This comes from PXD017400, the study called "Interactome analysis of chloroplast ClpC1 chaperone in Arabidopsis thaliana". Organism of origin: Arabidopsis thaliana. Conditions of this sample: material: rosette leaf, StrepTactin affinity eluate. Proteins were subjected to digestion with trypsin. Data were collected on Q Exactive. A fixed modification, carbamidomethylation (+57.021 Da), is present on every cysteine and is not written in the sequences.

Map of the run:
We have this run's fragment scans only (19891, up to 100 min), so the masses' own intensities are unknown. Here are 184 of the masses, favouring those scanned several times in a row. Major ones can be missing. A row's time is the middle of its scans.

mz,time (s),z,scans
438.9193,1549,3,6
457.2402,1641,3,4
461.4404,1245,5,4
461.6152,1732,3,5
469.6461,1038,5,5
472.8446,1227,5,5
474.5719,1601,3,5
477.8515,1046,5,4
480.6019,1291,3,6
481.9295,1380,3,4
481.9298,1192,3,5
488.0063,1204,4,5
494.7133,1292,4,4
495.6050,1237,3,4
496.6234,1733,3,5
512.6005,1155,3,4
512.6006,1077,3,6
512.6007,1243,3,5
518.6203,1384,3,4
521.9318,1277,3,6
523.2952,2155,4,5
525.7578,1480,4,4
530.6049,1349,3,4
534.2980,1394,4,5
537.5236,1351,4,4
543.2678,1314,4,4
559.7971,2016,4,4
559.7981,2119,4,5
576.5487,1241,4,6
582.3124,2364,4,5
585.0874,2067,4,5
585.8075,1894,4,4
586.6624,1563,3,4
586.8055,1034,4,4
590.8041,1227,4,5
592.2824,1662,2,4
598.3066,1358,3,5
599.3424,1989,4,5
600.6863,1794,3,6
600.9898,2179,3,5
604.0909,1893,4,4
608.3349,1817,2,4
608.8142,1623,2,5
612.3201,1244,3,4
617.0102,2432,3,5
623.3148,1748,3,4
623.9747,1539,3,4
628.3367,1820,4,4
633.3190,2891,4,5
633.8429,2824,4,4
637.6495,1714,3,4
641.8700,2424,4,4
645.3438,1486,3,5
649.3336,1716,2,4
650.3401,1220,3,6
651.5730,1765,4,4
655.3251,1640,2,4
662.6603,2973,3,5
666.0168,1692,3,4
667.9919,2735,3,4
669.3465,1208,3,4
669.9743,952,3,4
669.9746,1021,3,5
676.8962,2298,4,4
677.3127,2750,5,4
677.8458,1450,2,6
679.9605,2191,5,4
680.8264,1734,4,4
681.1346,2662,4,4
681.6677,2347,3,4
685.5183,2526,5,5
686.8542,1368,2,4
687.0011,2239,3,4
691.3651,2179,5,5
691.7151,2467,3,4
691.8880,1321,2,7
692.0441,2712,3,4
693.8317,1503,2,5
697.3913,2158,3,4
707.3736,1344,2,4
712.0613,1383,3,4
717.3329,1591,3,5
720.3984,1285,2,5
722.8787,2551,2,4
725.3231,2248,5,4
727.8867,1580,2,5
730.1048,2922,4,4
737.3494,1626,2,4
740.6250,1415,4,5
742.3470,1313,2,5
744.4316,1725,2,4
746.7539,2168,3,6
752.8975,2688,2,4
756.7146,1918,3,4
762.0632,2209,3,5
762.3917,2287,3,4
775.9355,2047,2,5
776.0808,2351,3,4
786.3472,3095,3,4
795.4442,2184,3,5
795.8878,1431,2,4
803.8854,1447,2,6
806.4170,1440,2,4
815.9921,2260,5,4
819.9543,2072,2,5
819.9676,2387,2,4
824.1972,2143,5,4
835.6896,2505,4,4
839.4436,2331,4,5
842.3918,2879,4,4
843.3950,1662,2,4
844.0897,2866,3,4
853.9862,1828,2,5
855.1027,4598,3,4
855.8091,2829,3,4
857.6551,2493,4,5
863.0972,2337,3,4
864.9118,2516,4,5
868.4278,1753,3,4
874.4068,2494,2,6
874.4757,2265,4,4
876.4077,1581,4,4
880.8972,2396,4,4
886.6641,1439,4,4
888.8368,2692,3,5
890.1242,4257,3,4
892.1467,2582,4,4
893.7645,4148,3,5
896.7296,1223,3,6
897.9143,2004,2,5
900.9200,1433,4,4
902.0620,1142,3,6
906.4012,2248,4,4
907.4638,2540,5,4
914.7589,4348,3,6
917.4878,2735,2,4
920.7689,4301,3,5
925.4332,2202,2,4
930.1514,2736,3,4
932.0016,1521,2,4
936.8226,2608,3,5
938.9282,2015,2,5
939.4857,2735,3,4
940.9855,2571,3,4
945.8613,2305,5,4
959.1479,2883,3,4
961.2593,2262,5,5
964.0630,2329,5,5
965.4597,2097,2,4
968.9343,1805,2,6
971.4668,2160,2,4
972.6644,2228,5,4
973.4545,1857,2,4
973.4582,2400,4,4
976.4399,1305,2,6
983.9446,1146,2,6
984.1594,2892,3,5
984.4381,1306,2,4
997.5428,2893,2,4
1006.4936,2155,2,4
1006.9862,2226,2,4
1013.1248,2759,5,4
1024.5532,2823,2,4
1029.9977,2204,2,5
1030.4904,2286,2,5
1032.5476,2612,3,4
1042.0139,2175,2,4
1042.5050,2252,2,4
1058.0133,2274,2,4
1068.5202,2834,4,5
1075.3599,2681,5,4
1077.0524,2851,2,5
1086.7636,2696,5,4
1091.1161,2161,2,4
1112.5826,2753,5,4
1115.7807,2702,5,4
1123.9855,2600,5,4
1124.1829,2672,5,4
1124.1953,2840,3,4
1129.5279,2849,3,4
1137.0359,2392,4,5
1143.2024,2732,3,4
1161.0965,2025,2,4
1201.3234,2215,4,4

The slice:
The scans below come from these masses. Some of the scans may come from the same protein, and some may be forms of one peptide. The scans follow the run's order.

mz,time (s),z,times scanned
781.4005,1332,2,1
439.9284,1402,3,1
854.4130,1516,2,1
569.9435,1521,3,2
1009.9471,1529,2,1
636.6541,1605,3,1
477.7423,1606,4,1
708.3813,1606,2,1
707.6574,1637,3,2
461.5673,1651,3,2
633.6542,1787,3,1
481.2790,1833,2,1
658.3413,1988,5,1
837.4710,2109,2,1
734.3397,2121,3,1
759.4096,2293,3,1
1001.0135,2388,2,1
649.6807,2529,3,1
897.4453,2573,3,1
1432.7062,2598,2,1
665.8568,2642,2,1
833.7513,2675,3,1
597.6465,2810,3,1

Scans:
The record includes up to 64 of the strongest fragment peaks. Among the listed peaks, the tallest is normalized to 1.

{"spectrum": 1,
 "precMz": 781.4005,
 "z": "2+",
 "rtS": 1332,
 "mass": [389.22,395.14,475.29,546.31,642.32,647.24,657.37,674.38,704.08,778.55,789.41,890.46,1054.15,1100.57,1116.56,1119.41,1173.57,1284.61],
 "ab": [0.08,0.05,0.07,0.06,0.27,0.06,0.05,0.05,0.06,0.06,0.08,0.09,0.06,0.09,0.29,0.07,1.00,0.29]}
Likeliest peptide: FLQGPETDQATVQK
Posterior probability: 90%
Peak assignments: 475.29 (y4), 674.38 (y6), 789.41 (y7), 890.46 (y8), 1116.56 (y10), 1173.57 (y11), 389.22 (b3), 657.37 (y6-NH3), 1284.61 (y12-NH3), 642.32 (y12-H2O^2)

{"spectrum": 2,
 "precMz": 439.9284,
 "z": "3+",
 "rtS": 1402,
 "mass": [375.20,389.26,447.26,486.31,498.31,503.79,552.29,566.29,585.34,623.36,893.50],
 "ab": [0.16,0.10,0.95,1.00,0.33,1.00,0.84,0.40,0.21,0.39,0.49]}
Likeliest peptide: TPIIGGGVHPLTR
Posterior probability: 90%
Peak assignments: 389.26 (y3), 486.31 (y4), 623.36 (y5), 893.50 (y9), 447.26 (y9^2), 503.79 (y10^2)

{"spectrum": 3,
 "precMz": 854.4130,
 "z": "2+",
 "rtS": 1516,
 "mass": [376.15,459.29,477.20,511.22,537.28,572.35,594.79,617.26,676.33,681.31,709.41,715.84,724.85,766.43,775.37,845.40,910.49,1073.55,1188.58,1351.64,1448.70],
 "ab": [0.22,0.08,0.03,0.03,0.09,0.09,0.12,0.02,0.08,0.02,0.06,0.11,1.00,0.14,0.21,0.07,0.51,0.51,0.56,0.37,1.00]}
Likeliest peptide: SATPYDYGSGHLNLGR
Posterior probability: 99%
Peak assignments: 572.35 (y5), 709.41 (y6), 766.43 (y7), 910.49 (y9), 1073.55 (y10), 537.28 (y10^2), 1188.58 (y11), 594.79 (y11^2), 1351.64 (y12), 676.33 (y12^2), 1448.70 (y13), 724.85 (y13^2), 775.37 (y14^2), 715.84 (y13-H2O^2), 617.26 (b6-H2O), 845.40 (prec-H2O^2), 376.15 (internal PYD), 477.20 (internal TPYD)

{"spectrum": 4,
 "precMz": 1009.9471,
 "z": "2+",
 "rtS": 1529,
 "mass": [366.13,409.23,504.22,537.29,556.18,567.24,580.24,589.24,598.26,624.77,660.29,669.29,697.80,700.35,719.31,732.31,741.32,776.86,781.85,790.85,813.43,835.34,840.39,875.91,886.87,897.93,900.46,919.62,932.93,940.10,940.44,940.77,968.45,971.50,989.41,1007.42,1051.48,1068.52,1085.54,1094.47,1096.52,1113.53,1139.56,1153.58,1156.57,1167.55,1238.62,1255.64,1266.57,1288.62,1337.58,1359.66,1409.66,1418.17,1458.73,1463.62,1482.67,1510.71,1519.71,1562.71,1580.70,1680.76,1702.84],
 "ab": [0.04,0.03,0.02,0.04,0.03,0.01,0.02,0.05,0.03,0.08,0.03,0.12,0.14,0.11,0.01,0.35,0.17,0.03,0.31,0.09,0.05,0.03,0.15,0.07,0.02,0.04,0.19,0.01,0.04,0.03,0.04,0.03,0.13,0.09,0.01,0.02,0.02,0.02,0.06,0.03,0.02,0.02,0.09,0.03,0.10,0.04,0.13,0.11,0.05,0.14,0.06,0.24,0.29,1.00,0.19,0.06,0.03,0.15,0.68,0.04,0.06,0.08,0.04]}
Likeliest peptide: unknown

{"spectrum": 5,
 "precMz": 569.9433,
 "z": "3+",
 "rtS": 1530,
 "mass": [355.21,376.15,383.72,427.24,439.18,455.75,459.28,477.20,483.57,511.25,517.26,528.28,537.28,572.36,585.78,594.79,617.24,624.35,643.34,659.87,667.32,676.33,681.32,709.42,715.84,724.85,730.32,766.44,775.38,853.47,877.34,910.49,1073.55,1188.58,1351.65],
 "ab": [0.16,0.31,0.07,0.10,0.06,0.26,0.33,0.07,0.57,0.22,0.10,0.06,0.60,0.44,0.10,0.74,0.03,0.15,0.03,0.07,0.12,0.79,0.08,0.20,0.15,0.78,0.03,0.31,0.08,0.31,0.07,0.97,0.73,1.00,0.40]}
The same neutral mass as scan 3, in a different charge state and at about the same time. Recurring here: that scan's y10, y10^2, y11, y11^2, y12, y12^2, y13^2 and y14^2.
Likeliest peptide: SATPYDYGSGHLNLGR
Posterior probability: 99%
Peak assignments: 572.36 (y5), 709.42 (y6), 355.21 (y6^2), 766.44 (y7), 383.72 (y7^2), 853.47 (y8), 427.24 (y8^2), 910.49 (y9), 455.75 (y9^2), 1073.55 (y10), 537.28 (y10^2), 1188.58 (y11), 594.79 (y11^2), 1351.65 (y12), 676.33 (y12^2), 724.85 (y13^2), 483.57 (y13^3), 775.38 (y14^2), 517.26 (y14^3), 528.28 (y10-H2O^2), 585.78 (y11-H2O^2), 667.32 (y12-H2O^2), 715.84 (y13-H2O^2), 477.20 (internal TPYD)

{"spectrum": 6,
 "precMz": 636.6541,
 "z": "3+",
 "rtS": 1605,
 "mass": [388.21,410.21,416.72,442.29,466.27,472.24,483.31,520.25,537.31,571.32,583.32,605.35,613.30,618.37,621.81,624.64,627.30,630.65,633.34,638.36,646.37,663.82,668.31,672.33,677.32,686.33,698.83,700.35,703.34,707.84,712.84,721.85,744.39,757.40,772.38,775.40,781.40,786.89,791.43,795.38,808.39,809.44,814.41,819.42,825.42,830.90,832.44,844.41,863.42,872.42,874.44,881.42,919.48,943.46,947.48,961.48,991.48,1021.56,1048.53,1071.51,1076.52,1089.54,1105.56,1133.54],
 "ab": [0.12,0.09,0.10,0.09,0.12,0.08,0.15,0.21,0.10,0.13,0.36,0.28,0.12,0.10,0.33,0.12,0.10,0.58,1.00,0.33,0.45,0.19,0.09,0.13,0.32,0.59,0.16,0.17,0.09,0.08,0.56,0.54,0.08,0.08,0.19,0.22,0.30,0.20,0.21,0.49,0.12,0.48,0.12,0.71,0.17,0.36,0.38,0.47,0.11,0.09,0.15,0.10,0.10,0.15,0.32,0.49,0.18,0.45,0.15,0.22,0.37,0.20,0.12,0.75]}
Likeliest peptide: SREFLWQEGHTAFATK
Posterior probability: 99%
Peak assignments: 466.27 (y4), 537.31 (y5), 638.36 (y6), 775.40 (y7), 388.21 (y7^2), 832.44 (y8), 416.72 (y8^2), 961.48 (y9), 1089.54 (y10), 520.25 (b4), 633.34 (b5), 819.42 (b6), 410.21 (b6^2), 947.48 (b7), 1076.52 (b8), 1133.54 (b9), 686.33 (b11^2), 721.85 (b12^2), 795.38 (b13^2), 830.90 (b14^2), 881.42 (b15^2), 757.40 (y7-H2O), 943.46 (y9-H2O), 472.24 (y9-H2O^2), 627.30 (b10-NH3^2), 677.32 (b11-H2O^2), 712.84 (b12-H2O^2), 872.42 (b15-H2O^2), 605.35 (a5), 791.43 (a6), 919.48 (a7), 1048.53 (a8), 630.65 (prec-H2O^3)

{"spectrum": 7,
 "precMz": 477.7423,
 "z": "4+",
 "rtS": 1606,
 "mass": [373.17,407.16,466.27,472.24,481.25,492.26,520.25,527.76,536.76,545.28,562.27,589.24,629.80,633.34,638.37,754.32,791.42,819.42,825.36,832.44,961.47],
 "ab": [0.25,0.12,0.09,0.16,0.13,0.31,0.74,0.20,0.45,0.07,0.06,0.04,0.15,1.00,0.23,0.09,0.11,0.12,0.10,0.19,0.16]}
Same neutral mass as scan 6, in a different charge state and at about the same time. The peaks in common include scan 6's b4, b5, b6, y4, y8 and y9.
Likeliest peptide: SREFLWQEGHTAFATK
Posterior probability: 90%
Peak assignments: 466.27 (y4), 832.44 (y8), 961.47 (y9), 481.25 (y9^2), 520.25 (b4), 633.34 (b5), 819.42 (b6), 472.24 (y9-H2O^2), 536.76 (y10-NH3^2), 629.80 (y11-NH3^2), 492.26 (a4), 791.42 (a6)

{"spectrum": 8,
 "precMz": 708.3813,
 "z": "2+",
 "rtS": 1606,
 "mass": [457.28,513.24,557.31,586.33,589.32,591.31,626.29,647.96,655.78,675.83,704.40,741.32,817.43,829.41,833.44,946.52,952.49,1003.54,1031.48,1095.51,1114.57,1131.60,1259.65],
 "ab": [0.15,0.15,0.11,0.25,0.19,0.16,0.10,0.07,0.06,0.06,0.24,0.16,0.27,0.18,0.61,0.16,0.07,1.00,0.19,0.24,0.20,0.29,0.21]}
Likeliest peptide: GVGAQGIELSETVR
Posterior probability: 99%
Peak assignments: 591.31 (y5), 704.40 (y6), 833.44 (y7), 946.52 (y8), 1003.54 (y9), 1131.60 (y10), 1259.65 (y12), 1114.57 (y10-NH3), 557.31 (y10-H2O^2)

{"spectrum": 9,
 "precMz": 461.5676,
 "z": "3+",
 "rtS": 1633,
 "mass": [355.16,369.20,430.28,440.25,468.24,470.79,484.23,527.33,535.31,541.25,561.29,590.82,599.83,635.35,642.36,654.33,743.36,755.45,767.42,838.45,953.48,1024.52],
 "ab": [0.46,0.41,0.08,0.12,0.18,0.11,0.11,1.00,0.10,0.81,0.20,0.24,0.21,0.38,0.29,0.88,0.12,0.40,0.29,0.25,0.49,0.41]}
Likeliest peptide: NFPADAILGDGHR
Posterior probability: 99%
Peak assignments: 369.20 (y3), 484.23 (y4), 541.25 (y5), 654.33 (y6), 767.42 (y7), 838.45 (y8), 953.48 (y9), 1024.52 (y10), 561.29 (y11^2), 468.24 (y9-H2O^2), 355.16 (internal PADA)
Further peaks fit a co-eluting peptide: LAEEGKLDPVVGR (3+), giving 430.28 (y4), 527.33 (y5), 642.36 (y6), 755.45 (y7)

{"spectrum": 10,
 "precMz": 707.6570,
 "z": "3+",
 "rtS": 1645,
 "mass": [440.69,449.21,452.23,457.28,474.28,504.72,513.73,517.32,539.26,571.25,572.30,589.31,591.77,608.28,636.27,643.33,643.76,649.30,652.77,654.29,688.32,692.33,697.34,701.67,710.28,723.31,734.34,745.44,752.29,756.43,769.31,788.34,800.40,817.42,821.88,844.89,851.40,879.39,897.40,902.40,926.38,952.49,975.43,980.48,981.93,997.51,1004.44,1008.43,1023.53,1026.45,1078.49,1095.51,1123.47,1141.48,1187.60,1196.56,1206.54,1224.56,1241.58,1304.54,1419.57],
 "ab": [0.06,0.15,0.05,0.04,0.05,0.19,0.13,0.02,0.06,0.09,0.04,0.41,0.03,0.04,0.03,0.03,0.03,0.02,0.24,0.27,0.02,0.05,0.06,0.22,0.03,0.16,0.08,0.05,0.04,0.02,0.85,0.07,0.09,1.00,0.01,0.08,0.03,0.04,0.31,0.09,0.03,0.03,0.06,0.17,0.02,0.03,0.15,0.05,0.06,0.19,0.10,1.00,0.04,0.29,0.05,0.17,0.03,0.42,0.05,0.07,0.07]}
Likeliest peptide: none found

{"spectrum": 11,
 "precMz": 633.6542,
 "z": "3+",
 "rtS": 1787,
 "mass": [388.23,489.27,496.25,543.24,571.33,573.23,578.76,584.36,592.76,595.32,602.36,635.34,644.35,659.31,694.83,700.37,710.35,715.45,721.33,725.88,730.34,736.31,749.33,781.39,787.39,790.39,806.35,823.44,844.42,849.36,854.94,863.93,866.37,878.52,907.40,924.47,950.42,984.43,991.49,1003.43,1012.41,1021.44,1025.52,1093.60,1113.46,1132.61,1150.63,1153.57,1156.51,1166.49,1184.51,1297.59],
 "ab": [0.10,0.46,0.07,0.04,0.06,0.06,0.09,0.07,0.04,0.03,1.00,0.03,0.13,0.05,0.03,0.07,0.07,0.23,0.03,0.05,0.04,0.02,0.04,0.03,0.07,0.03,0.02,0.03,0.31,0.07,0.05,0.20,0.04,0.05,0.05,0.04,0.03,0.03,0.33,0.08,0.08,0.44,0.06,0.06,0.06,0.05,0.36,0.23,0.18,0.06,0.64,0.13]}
Likeliest peptide: ATFEYHGTNYILTVNR
Posterior probability: 99%
Peak assignments: 388.23 (y3), 489.27 (y4), 602.36 (y5), 715.45 (y6), 878.52 (y7), 1093.60 (y9), 1150.63 (y10), 644.35 (y11^2), 725.88 (y12^2), 790.39 (y13^2), 863.93 (y14^2), 749.33 (b6), 806.35 (b7), 907.40 (b8), 1021.44 (b9), 1184.51 (b10), 592.76 (b10^2), 1297.59 (b11), 584.36 (y5-H2O), 1132.61 (y10-H2O), 635.34 (y11-H2O^2), 781.39 (y13-H2O^2), 854.94 (y14-H2O^2), 1003.43 (b9-H2O), 1166.49 (b10-H2O), 721.33 (a6), 1156.51 (a10)

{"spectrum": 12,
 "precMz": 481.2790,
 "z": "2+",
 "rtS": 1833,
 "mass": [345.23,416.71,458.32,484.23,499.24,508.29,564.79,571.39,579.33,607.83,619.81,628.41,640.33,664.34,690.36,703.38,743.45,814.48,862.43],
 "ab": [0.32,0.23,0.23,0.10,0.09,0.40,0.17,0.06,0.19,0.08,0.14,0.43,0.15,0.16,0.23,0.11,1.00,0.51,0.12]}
Likeliest peptide: FADGLAVLR
Posterior probability: 99%
Peak assignments: 458.32 (y4), 571.39 (y5), 628.41 (y6), 743.45 (y7), 814.48 (y8)

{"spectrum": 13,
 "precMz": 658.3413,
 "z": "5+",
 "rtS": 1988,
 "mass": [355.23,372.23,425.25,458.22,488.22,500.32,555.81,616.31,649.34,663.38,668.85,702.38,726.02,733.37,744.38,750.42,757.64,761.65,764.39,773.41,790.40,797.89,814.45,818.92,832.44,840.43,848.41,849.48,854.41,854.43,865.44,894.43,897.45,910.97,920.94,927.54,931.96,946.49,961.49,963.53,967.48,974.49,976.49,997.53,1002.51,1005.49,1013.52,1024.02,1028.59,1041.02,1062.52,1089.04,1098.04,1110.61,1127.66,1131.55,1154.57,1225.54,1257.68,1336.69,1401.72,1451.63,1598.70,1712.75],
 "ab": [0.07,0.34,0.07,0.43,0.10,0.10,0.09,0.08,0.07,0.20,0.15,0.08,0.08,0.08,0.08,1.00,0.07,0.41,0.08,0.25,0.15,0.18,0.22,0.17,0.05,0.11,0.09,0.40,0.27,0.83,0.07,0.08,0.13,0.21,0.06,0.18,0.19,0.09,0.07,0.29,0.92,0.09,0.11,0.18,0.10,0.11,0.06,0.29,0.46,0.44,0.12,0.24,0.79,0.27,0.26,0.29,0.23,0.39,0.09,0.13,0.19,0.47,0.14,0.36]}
Likeliest peptide: MLAGLLKPDDTEGPDREIPEFNVSYKPQK
Posterior probability: 90%
Peak assignments: 372.23 (y3), 500.32 (y4), 663.38 (y5), 750.42 (y6), 849.48 (y7), 425.25 (y7^2), 963.53 (y8), 1110.61 (y9), 555.81 (y9^2), 1336.69 (y11), 668.85 (y11^2), 1002.51 (y17^2), 854.41 (y22^3), 1401.72 (y24^2), 976.49 (b18^2), 946.49 (y8-NH3), 967.48 (b18-H2O^2), 1154.57 (b21-NH3^2), 355.23 (internal LAGL), 488.22 (internal PEFN)

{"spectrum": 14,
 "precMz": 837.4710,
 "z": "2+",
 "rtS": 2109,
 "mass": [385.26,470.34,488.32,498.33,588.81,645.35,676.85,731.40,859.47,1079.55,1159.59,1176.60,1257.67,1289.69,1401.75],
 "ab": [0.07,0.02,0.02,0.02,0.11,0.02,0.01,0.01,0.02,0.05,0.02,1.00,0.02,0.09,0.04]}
Likeliest peptide: TGLLLPGYQQDLVTR
Posterior probability: 90%
Peak assignments: 488.32 (y4), 731.40 (y6), 859.47 (y7), 1079.55 (y9), 1176.60 (y10), 588.81 (y10^2), 1289.69 (y11), 645.35 (y11^2), 498.33 (b5), 1159.59 (y10-NH3), 470.34 (a5)

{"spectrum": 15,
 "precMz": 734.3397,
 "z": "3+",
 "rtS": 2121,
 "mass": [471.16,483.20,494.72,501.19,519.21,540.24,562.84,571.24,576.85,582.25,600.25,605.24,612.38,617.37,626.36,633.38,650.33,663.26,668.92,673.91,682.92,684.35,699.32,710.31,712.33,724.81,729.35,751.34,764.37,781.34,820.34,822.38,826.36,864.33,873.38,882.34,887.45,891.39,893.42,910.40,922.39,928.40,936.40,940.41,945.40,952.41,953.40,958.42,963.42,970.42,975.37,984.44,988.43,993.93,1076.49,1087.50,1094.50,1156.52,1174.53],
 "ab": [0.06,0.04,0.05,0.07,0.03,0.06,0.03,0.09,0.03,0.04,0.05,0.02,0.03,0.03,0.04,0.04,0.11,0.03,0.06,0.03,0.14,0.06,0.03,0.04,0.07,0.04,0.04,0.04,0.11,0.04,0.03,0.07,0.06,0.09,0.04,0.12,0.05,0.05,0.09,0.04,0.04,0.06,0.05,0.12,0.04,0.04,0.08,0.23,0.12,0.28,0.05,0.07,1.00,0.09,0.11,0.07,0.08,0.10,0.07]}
Likeliest peptide: unassigned

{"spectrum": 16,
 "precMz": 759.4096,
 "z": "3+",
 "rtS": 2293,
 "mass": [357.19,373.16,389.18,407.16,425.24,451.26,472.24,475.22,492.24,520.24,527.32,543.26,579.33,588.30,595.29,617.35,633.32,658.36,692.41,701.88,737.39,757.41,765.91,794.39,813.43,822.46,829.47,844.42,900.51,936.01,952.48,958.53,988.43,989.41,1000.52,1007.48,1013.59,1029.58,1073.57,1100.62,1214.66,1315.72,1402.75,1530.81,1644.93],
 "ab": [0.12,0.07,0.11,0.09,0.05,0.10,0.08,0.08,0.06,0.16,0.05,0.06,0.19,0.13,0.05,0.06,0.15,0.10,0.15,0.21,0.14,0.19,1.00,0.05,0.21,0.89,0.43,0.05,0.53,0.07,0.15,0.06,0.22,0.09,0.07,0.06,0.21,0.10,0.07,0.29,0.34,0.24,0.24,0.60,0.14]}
Likeliest peptide: LYENILGASTNSLAHIQYLR
Posterior probability: 99%
Peak assignments: 451.26 (y3), 579.33 (y4), 692.41 (y5), 829.47 (y6), 900.51 (y7), 1013.59 (y8), 1100.62 (y9), 1214.66 (y10), 1315.72 (y11), 658.36 (y11^2), 1402.75 (y12), 701.88 (y12^2), 737.39 (y13^2), 1530.81 (y14), 765.91 (y14^2), 822.46 (y15^2), 936.01 (y17^2), 1000.52 (y18^2), 520.24 (b4), 633.32 (b5), 813.43 (y15-H2O^2)

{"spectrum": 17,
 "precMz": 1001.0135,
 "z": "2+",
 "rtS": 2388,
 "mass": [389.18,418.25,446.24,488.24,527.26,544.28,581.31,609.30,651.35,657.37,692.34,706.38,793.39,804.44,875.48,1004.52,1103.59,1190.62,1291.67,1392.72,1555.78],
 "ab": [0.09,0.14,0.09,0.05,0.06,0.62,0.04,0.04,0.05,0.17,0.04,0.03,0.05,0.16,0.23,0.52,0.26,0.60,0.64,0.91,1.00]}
Likeliest peptide: FAGGLYTTSVEAFIPNTGR
Posterior probability: 99%
Peak assignments: 544.28 (y5), 657.37 (y6), 804.44 (y7), 875.48 (y8), 1004.52 (y9), 1103.59 (y10), 1190.62 (y11), 1291.67 (y12), 1392.72 (y13), 1555.78 (y14), 446.24 (b5), 609.30 (b6), 527.26 (y5-NH3), 692.34 (b7-H2O), 793.39 (b8-H2O), 418.25 (a5), 581.31 (a6)

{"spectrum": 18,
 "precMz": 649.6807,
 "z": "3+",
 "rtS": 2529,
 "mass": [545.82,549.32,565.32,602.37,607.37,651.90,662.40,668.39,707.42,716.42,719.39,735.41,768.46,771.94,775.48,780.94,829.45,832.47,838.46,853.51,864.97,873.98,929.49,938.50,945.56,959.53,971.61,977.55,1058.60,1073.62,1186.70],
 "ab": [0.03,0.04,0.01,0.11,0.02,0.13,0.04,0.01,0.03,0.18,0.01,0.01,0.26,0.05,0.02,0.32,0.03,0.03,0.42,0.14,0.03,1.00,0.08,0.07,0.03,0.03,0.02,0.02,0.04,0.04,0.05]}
Likeliest peptide: AEADEEVLQILELYRR
Posterior probability: 99%
Peak assignments: 607.37 (y4), 545.82 (y8^2), 602.37 (y9^2), 651.90 (y10^2), 716.42 (y11^2), 780.94 (y12^2), 838.46 (y13^2), 873.98 (y14^2), 938.50 (y15^2), 719.39 (y5-NH3), 832.47 (y6-NH3), 945.56 (y7-NH3), 1073.62 (y8-NH3), 1186.70 (y9-NH3), 707.42 (y11-H2O^2), 771.94 (y12-H2O^2), 829.45 (y13-H2O^2), 864.97 (y14-H2O^2), 929.49 (y15-H2O^2)

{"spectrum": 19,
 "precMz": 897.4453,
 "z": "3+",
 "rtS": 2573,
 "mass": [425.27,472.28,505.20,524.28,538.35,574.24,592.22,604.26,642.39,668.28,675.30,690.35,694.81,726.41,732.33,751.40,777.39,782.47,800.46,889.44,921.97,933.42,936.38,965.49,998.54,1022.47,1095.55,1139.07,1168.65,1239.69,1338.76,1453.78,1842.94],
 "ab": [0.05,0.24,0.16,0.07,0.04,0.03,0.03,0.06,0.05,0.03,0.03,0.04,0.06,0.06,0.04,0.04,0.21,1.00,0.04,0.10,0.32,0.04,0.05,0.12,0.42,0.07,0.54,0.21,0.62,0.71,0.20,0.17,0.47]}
Likeliest peptide: DIANSPYSPEYDVAGITDPFLHIR
Posterior probability: 99%
Peak assignments: 425.27 (y3), 538.35 (y4), 782.47 (y6), 998.54 (y8), 1168.65 (y10), 1239.69 (y11), 1338.76 (y12), 1453.78 (y13), 1842.94 (y16), 921.97 (y16^2), 965.49 (y17^2), 1095.55 (y19^2), 1139.07 (y20^2), 505.20 (internal PEYD), 675.30 (internal PEYDVA)

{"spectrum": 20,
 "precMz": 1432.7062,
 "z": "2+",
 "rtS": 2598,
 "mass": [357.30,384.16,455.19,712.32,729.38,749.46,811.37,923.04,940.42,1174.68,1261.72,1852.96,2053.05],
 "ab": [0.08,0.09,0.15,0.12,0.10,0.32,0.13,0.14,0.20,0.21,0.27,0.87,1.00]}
Likeliest peptide: APNGDAWVEAN[Deamidated]GQQYSPSQIGAFILTK picked at isotope +1
Posterior probability: 80%
Next best: something unlisted - 20%
Peak assignments: 749.46 (y7), 1174.68 (y11), 1261.72 (y12), 1852.96 (y17), 2053.05 (y19), 455.19 (b5), 712.32 (b7), 811.37 (b8), 940.42 (b9)

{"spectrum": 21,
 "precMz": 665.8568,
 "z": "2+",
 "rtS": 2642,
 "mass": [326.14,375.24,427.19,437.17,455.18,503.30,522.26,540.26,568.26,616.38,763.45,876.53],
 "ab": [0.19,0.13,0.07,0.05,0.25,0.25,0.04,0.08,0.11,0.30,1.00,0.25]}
Likeliest peptide: [Gln->pyro-Glu]-QVDEIFIQSIR
Posterior probability: 99%
Peak assignments: 375.24 (y3), 503.30 (y4), 616.38 (y5), 763.45 (y6), 876.53 (y7), 455.18 (b4), 568.26 (b5), 437.17 (b4-H2O), 427.19 (a4), 540.26 (a5)

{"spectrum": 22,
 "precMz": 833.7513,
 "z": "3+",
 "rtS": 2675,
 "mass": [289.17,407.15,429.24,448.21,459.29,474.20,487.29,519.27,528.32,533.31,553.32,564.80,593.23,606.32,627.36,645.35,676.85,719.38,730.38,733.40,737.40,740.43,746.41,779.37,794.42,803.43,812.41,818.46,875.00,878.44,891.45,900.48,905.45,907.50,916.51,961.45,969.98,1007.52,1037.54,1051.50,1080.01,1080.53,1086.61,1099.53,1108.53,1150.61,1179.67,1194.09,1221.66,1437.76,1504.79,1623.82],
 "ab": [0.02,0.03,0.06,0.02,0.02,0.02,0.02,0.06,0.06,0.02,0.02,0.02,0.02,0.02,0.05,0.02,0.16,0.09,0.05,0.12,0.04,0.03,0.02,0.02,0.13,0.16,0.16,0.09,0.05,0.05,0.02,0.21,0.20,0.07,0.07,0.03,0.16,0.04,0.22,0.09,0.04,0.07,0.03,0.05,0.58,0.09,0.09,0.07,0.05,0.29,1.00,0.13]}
Likeliest peptide: LGIGGYEWWSEALHGISDVGPGAK
Posterior probability: 99%
Peak assignments: 528.32 (y6), 730.38 (y8), 900.48 (y10), 1037.54 (y11), 519.27 (y11^2), 1150.61 (y12), 1221.66 (y13), 1437.76 (y15), 719.38 (y15^2), 1623.82 (y16), 812.41 (y16^2), 905.45 (y17^2), 969.98 (y18^2), 1051.50 (y19^2), 1080.01 (y20^2), 1108.53 (y21^2), 961.45 (y18-NH3^2), 1099.53 (y21-H2O^2), 474.20 (internal WSEA)

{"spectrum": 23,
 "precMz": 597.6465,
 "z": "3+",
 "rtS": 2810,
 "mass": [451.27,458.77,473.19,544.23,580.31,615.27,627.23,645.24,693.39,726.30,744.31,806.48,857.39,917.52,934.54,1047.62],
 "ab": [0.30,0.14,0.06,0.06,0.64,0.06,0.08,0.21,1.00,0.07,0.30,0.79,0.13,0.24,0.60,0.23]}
Likeliest peptide: AEADEEVLQILELYR
Posterior probability: 99%
Peak assignments: 451.27 (y3), 580.31 (y4), 693.39 (y5), 806.48 (y6), 934.54 (y7), 1047.62 (y8), 645.24 (b6), 744.31 (b7), 857.39 (b8), 458.77 (y7-H2O^2), 726.30 (b7-H2O)

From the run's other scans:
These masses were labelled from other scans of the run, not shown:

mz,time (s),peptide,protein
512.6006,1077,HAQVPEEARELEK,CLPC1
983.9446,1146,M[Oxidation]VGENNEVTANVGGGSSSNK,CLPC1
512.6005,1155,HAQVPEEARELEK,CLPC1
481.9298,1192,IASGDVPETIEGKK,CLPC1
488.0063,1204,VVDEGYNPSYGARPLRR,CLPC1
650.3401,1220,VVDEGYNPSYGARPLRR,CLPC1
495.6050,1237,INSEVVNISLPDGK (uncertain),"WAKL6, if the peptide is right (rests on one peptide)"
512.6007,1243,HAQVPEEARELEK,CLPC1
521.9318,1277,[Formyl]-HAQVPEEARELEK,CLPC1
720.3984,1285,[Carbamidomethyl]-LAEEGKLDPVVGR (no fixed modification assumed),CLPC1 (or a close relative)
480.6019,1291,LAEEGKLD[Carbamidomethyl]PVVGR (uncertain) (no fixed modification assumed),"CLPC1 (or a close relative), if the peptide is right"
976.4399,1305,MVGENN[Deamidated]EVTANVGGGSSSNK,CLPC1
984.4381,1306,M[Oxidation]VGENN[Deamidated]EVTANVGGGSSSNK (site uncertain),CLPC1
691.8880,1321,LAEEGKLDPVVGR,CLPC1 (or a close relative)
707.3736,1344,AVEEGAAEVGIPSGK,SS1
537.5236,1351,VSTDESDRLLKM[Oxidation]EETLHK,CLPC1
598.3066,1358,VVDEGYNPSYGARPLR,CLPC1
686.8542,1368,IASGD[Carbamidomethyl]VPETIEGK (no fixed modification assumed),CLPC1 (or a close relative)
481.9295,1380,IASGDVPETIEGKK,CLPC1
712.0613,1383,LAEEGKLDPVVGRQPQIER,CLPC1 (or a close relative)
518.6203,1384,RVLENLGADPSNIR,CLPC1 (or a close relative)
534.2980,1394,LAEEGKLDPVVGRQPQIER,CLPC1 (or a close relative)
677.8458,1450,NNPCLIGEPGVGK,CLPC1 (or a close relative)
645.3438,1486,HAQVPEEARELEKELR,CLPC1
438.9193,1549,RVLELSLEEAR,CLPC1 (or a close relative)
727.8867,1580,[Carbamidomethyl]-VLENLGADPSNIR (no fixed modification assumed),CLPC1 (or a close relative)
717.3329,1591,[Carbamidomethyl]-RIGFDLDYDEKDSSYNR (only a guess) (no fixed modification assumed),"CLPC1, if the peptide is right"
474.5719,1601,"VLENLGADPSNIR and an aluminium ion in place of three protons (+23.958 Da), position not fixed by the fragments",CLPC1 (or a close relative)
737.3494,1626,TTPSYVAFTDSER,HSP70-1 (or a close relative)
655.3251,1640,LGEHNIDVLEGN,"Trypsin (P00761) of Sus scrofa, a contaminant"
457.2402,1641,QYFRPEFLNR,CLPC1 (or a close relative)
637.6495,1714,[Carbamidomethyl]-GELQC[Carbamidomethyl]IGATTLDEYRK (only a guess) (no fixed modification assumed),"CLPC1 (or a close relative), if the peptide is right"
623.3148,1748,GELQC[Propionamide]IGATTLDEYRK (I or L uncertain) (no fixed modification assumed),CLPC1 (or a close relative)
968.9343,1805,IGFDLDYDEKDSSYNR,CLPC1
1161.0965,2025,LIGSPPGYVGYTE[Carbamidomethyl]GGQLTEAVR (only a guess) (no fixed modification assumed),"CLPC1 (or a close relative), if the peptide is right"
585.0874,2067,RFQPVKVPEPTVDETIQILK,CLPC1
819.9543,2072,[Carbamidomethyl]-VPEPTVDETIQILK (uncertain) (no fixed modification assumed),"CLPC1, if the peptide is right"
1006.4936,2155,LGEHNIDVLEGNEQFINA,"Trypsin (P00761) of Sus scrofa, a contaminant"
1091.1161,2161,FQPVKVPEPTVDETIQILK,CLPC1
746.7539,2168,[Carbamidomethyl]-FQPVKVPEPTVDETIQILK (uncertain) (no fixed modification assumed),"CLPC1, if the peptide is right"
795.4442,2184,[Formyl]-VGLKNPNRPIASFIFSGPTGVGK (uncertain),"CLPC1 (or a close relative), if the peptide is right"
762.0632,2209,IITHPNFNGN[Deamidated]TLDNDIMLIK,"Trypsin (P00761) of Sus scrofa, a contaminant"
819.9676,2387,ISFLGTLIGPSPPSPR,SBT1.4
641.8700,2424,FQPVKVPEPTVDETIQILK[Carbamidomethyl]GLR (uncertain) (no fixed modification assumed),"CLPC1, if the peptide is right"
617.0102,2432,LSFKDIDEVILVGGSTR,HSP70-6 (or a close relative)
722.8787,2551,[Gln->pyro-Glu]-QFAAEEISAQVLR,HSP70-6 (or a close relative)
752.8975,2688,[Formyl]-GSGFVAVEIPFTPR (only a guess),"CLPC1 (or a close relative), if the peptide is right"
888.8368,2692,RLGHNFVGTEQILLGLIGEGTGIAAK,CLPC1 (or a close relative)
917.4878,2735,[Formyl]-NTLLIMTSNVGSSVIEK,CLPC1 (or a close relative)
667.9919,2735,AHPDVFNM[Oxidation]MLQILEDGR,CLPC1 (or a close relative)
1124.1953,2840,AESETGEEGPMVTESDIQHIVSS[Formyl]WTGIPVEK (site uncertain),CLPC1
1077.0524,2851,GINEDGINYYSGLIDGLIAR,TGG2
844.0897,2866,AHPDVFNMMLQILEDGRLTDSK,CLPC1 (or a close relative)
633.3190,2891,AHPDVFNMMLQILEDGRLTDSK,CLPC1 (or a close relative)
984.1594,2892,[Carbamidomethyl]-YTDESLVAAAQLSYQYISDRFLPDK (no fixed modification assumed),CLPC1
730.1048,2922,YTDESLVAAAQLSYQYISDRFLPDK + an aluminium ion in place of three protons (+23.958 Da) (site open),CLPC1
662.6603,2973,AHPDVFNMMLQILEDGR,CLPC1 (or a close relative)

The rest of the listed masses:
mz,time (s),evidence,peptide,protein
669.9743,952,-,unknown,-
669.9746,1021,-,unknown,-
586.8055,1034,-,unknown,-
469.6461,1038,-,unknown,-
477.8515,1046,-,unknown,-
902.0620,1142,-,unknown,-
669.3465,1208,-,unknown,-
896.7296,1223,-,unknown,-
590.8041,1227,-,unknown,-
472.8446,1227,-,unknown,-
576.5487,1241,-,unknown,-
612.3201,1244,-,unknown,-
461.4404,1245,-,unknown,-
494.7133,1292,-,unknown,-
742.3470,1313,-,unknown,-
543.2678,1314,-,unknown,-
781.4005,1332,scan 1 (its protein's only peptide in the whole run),FLQGPETDQATVQK,PHOT2 (rests on one peptide)
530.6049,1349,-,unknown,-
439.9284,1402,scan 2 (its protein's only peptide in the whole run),TPIIGGGVHPLTR,Exocyst subunit Exo70 family protein (A0A7G2FNS0) (rests on one peptide)
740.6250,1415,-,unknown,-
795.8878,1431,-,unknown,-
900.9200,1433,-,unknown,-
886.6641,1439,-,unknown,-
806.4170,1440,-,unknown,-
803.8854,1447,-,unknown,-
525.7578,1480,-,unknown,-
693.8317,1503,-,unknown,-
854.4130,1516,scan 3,SATPYDYGSGHLNLGR,SBT1.6
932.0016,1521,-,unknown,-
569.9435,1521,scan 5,SATPYDYGSGHLNLGR,SBT1.6
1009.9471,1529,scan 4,unknown,-
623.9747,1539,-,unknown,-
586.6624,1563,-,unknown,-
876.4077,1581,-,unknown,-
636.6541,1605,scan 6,SREFLWQEGHTAFATK,At3g62120
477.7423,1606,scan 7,SREFLWQEGHTAFATK,At3g62120
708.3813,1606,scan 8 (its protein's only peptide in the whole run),GVGAQGIELSETVR,COG7 (rests on one peptide)
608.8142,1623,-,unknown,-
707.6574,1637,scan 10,unknown,-
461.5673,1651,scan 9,NFPADAILGDGHR,SBT1.6
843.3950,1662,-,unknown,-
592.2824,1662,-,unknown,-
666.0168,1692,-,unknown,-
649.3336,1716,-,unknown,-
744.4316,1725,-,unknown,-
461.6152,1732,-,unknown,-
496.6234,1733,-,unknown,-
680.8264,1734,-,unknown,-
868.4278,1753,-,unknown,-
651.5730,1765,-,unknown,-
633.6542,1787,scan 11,ATFEYHGTNYILTVNR,NSF
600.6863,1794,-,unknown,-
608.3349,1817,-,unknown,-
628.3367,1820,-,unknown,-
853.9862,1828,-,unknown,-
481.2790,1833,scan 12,FADGLAVLR,Selenoprotein O (A0A178U9F5)
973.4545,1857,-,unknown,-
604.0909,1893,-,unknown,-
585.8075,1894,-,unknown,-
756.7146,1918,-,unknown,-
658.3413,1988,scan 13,MLAGLLKPDDTEGPDREIPEFNVSYKPQK,ABCE2
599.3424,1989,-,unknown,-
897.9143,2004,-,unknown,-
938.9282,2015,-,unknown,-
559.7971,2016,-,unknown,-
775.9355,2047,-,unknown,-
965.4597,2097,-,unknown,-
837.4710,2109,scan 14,TGLLLPGYQQDLVTR,BXL1
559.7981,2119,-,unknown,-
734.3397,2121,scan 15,unknown,-
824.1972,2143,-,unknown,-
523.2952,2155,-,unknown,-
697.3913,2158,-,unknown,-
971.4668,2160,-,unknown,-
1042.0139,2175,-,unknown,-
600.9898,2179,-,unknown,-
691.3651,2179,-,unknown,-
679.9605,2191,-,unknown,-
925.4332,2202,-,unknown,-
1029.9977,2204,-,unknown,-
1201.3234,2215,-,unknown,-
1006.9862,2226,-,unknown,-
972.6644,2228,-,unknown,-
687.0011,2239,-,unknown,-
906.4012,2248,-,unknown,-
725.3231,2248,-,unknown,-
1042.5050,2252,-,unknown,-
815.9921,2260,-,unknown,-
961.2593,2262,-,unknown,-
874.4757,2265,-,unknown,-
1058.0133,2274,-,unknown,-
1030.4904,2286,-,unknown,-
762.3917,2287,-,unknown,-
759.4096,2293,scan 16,LYENILGASTNSLAHIQYLR,CSTF77
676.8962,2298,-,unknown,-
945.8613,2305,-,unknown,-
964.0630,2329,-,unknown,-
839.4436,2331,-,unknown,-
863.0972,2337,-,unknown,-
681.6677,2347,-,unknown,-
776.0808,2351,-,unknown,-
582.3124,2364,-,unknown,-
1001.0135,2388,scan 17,FAGGLYTTSVEAFIPNTGR,At3g62120
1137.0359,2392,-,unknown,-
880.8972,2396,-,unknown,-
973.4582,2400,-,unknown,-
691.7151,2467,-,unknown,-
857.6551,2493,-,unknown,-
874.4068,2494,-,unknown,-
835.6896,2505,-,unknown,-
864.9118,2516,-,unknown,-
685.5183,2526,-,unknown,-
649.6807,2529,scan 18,AEADEEVLQILELYRR,At3g62120
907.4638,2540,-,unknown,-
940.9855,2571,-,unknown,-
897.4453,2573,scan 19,DIANSPYSPEYDVAGITDPFLHIR,At1g60070
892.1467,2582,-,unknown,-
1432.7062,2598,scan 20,APNGDAWVEAN[Deamidated]GQQYSPSQIGAFILTK picked at isotope +1 (uncertain),"HSP70-10, if the peptide is right"
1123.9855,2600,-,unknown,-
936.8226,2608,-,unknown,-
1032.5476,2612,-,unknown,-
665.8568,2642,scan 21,[Gln->pyro-Glu]-QVDEIFIQSIR,GMP synthase [glutamine-hydrolyzing] (Q9CAD1)
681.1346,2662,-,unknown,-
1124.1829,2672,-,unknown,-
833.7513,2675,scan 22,LGIGGYEWWSEALHGISDVGPGAK,BXL1
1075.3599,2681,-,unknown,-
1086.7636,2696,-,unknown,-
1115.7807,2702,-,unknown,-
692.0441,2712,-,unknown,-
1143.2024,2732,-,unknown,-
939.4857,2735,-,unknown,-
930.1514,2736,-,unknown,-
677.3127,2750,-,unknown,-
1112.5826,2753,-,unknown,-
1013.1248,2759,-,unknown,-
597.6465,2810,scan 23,AEADEEVLQILELYR,At3g62120
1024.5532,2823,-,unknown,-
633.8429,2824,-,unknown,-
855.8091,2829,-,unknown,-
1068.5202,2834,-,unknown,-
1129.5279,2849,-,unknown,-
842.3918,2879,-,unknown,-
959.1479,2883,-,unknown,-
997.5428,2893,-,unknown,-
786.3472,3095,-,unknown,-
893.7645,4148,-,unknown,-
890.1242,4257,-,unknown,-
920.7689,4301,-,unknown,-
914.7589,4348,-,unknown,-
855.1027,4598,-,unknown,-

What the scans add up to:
- Scans 3, 5 and 9: 2 peptides of Subtilisin-like protease SBT1.6 (SBT1.6, O49607). These scans cover residues 337-349 and 589-604 of its 764 residues.
- Scans 6, 7, 17, 18 and 23: 4 peptides of Proline--tRNA ligase, cytoplasmic (At3g62120, Q9M1R2). These scans cover residues 197-228 and 249-267 of its 530 residues.
- Scans 14 and 22: 2 peptides of Beta-D-xylosidase 1 (BXL1, Q9FGY1). These scans cover residues 86-109 and 505-519 of its 774 residues.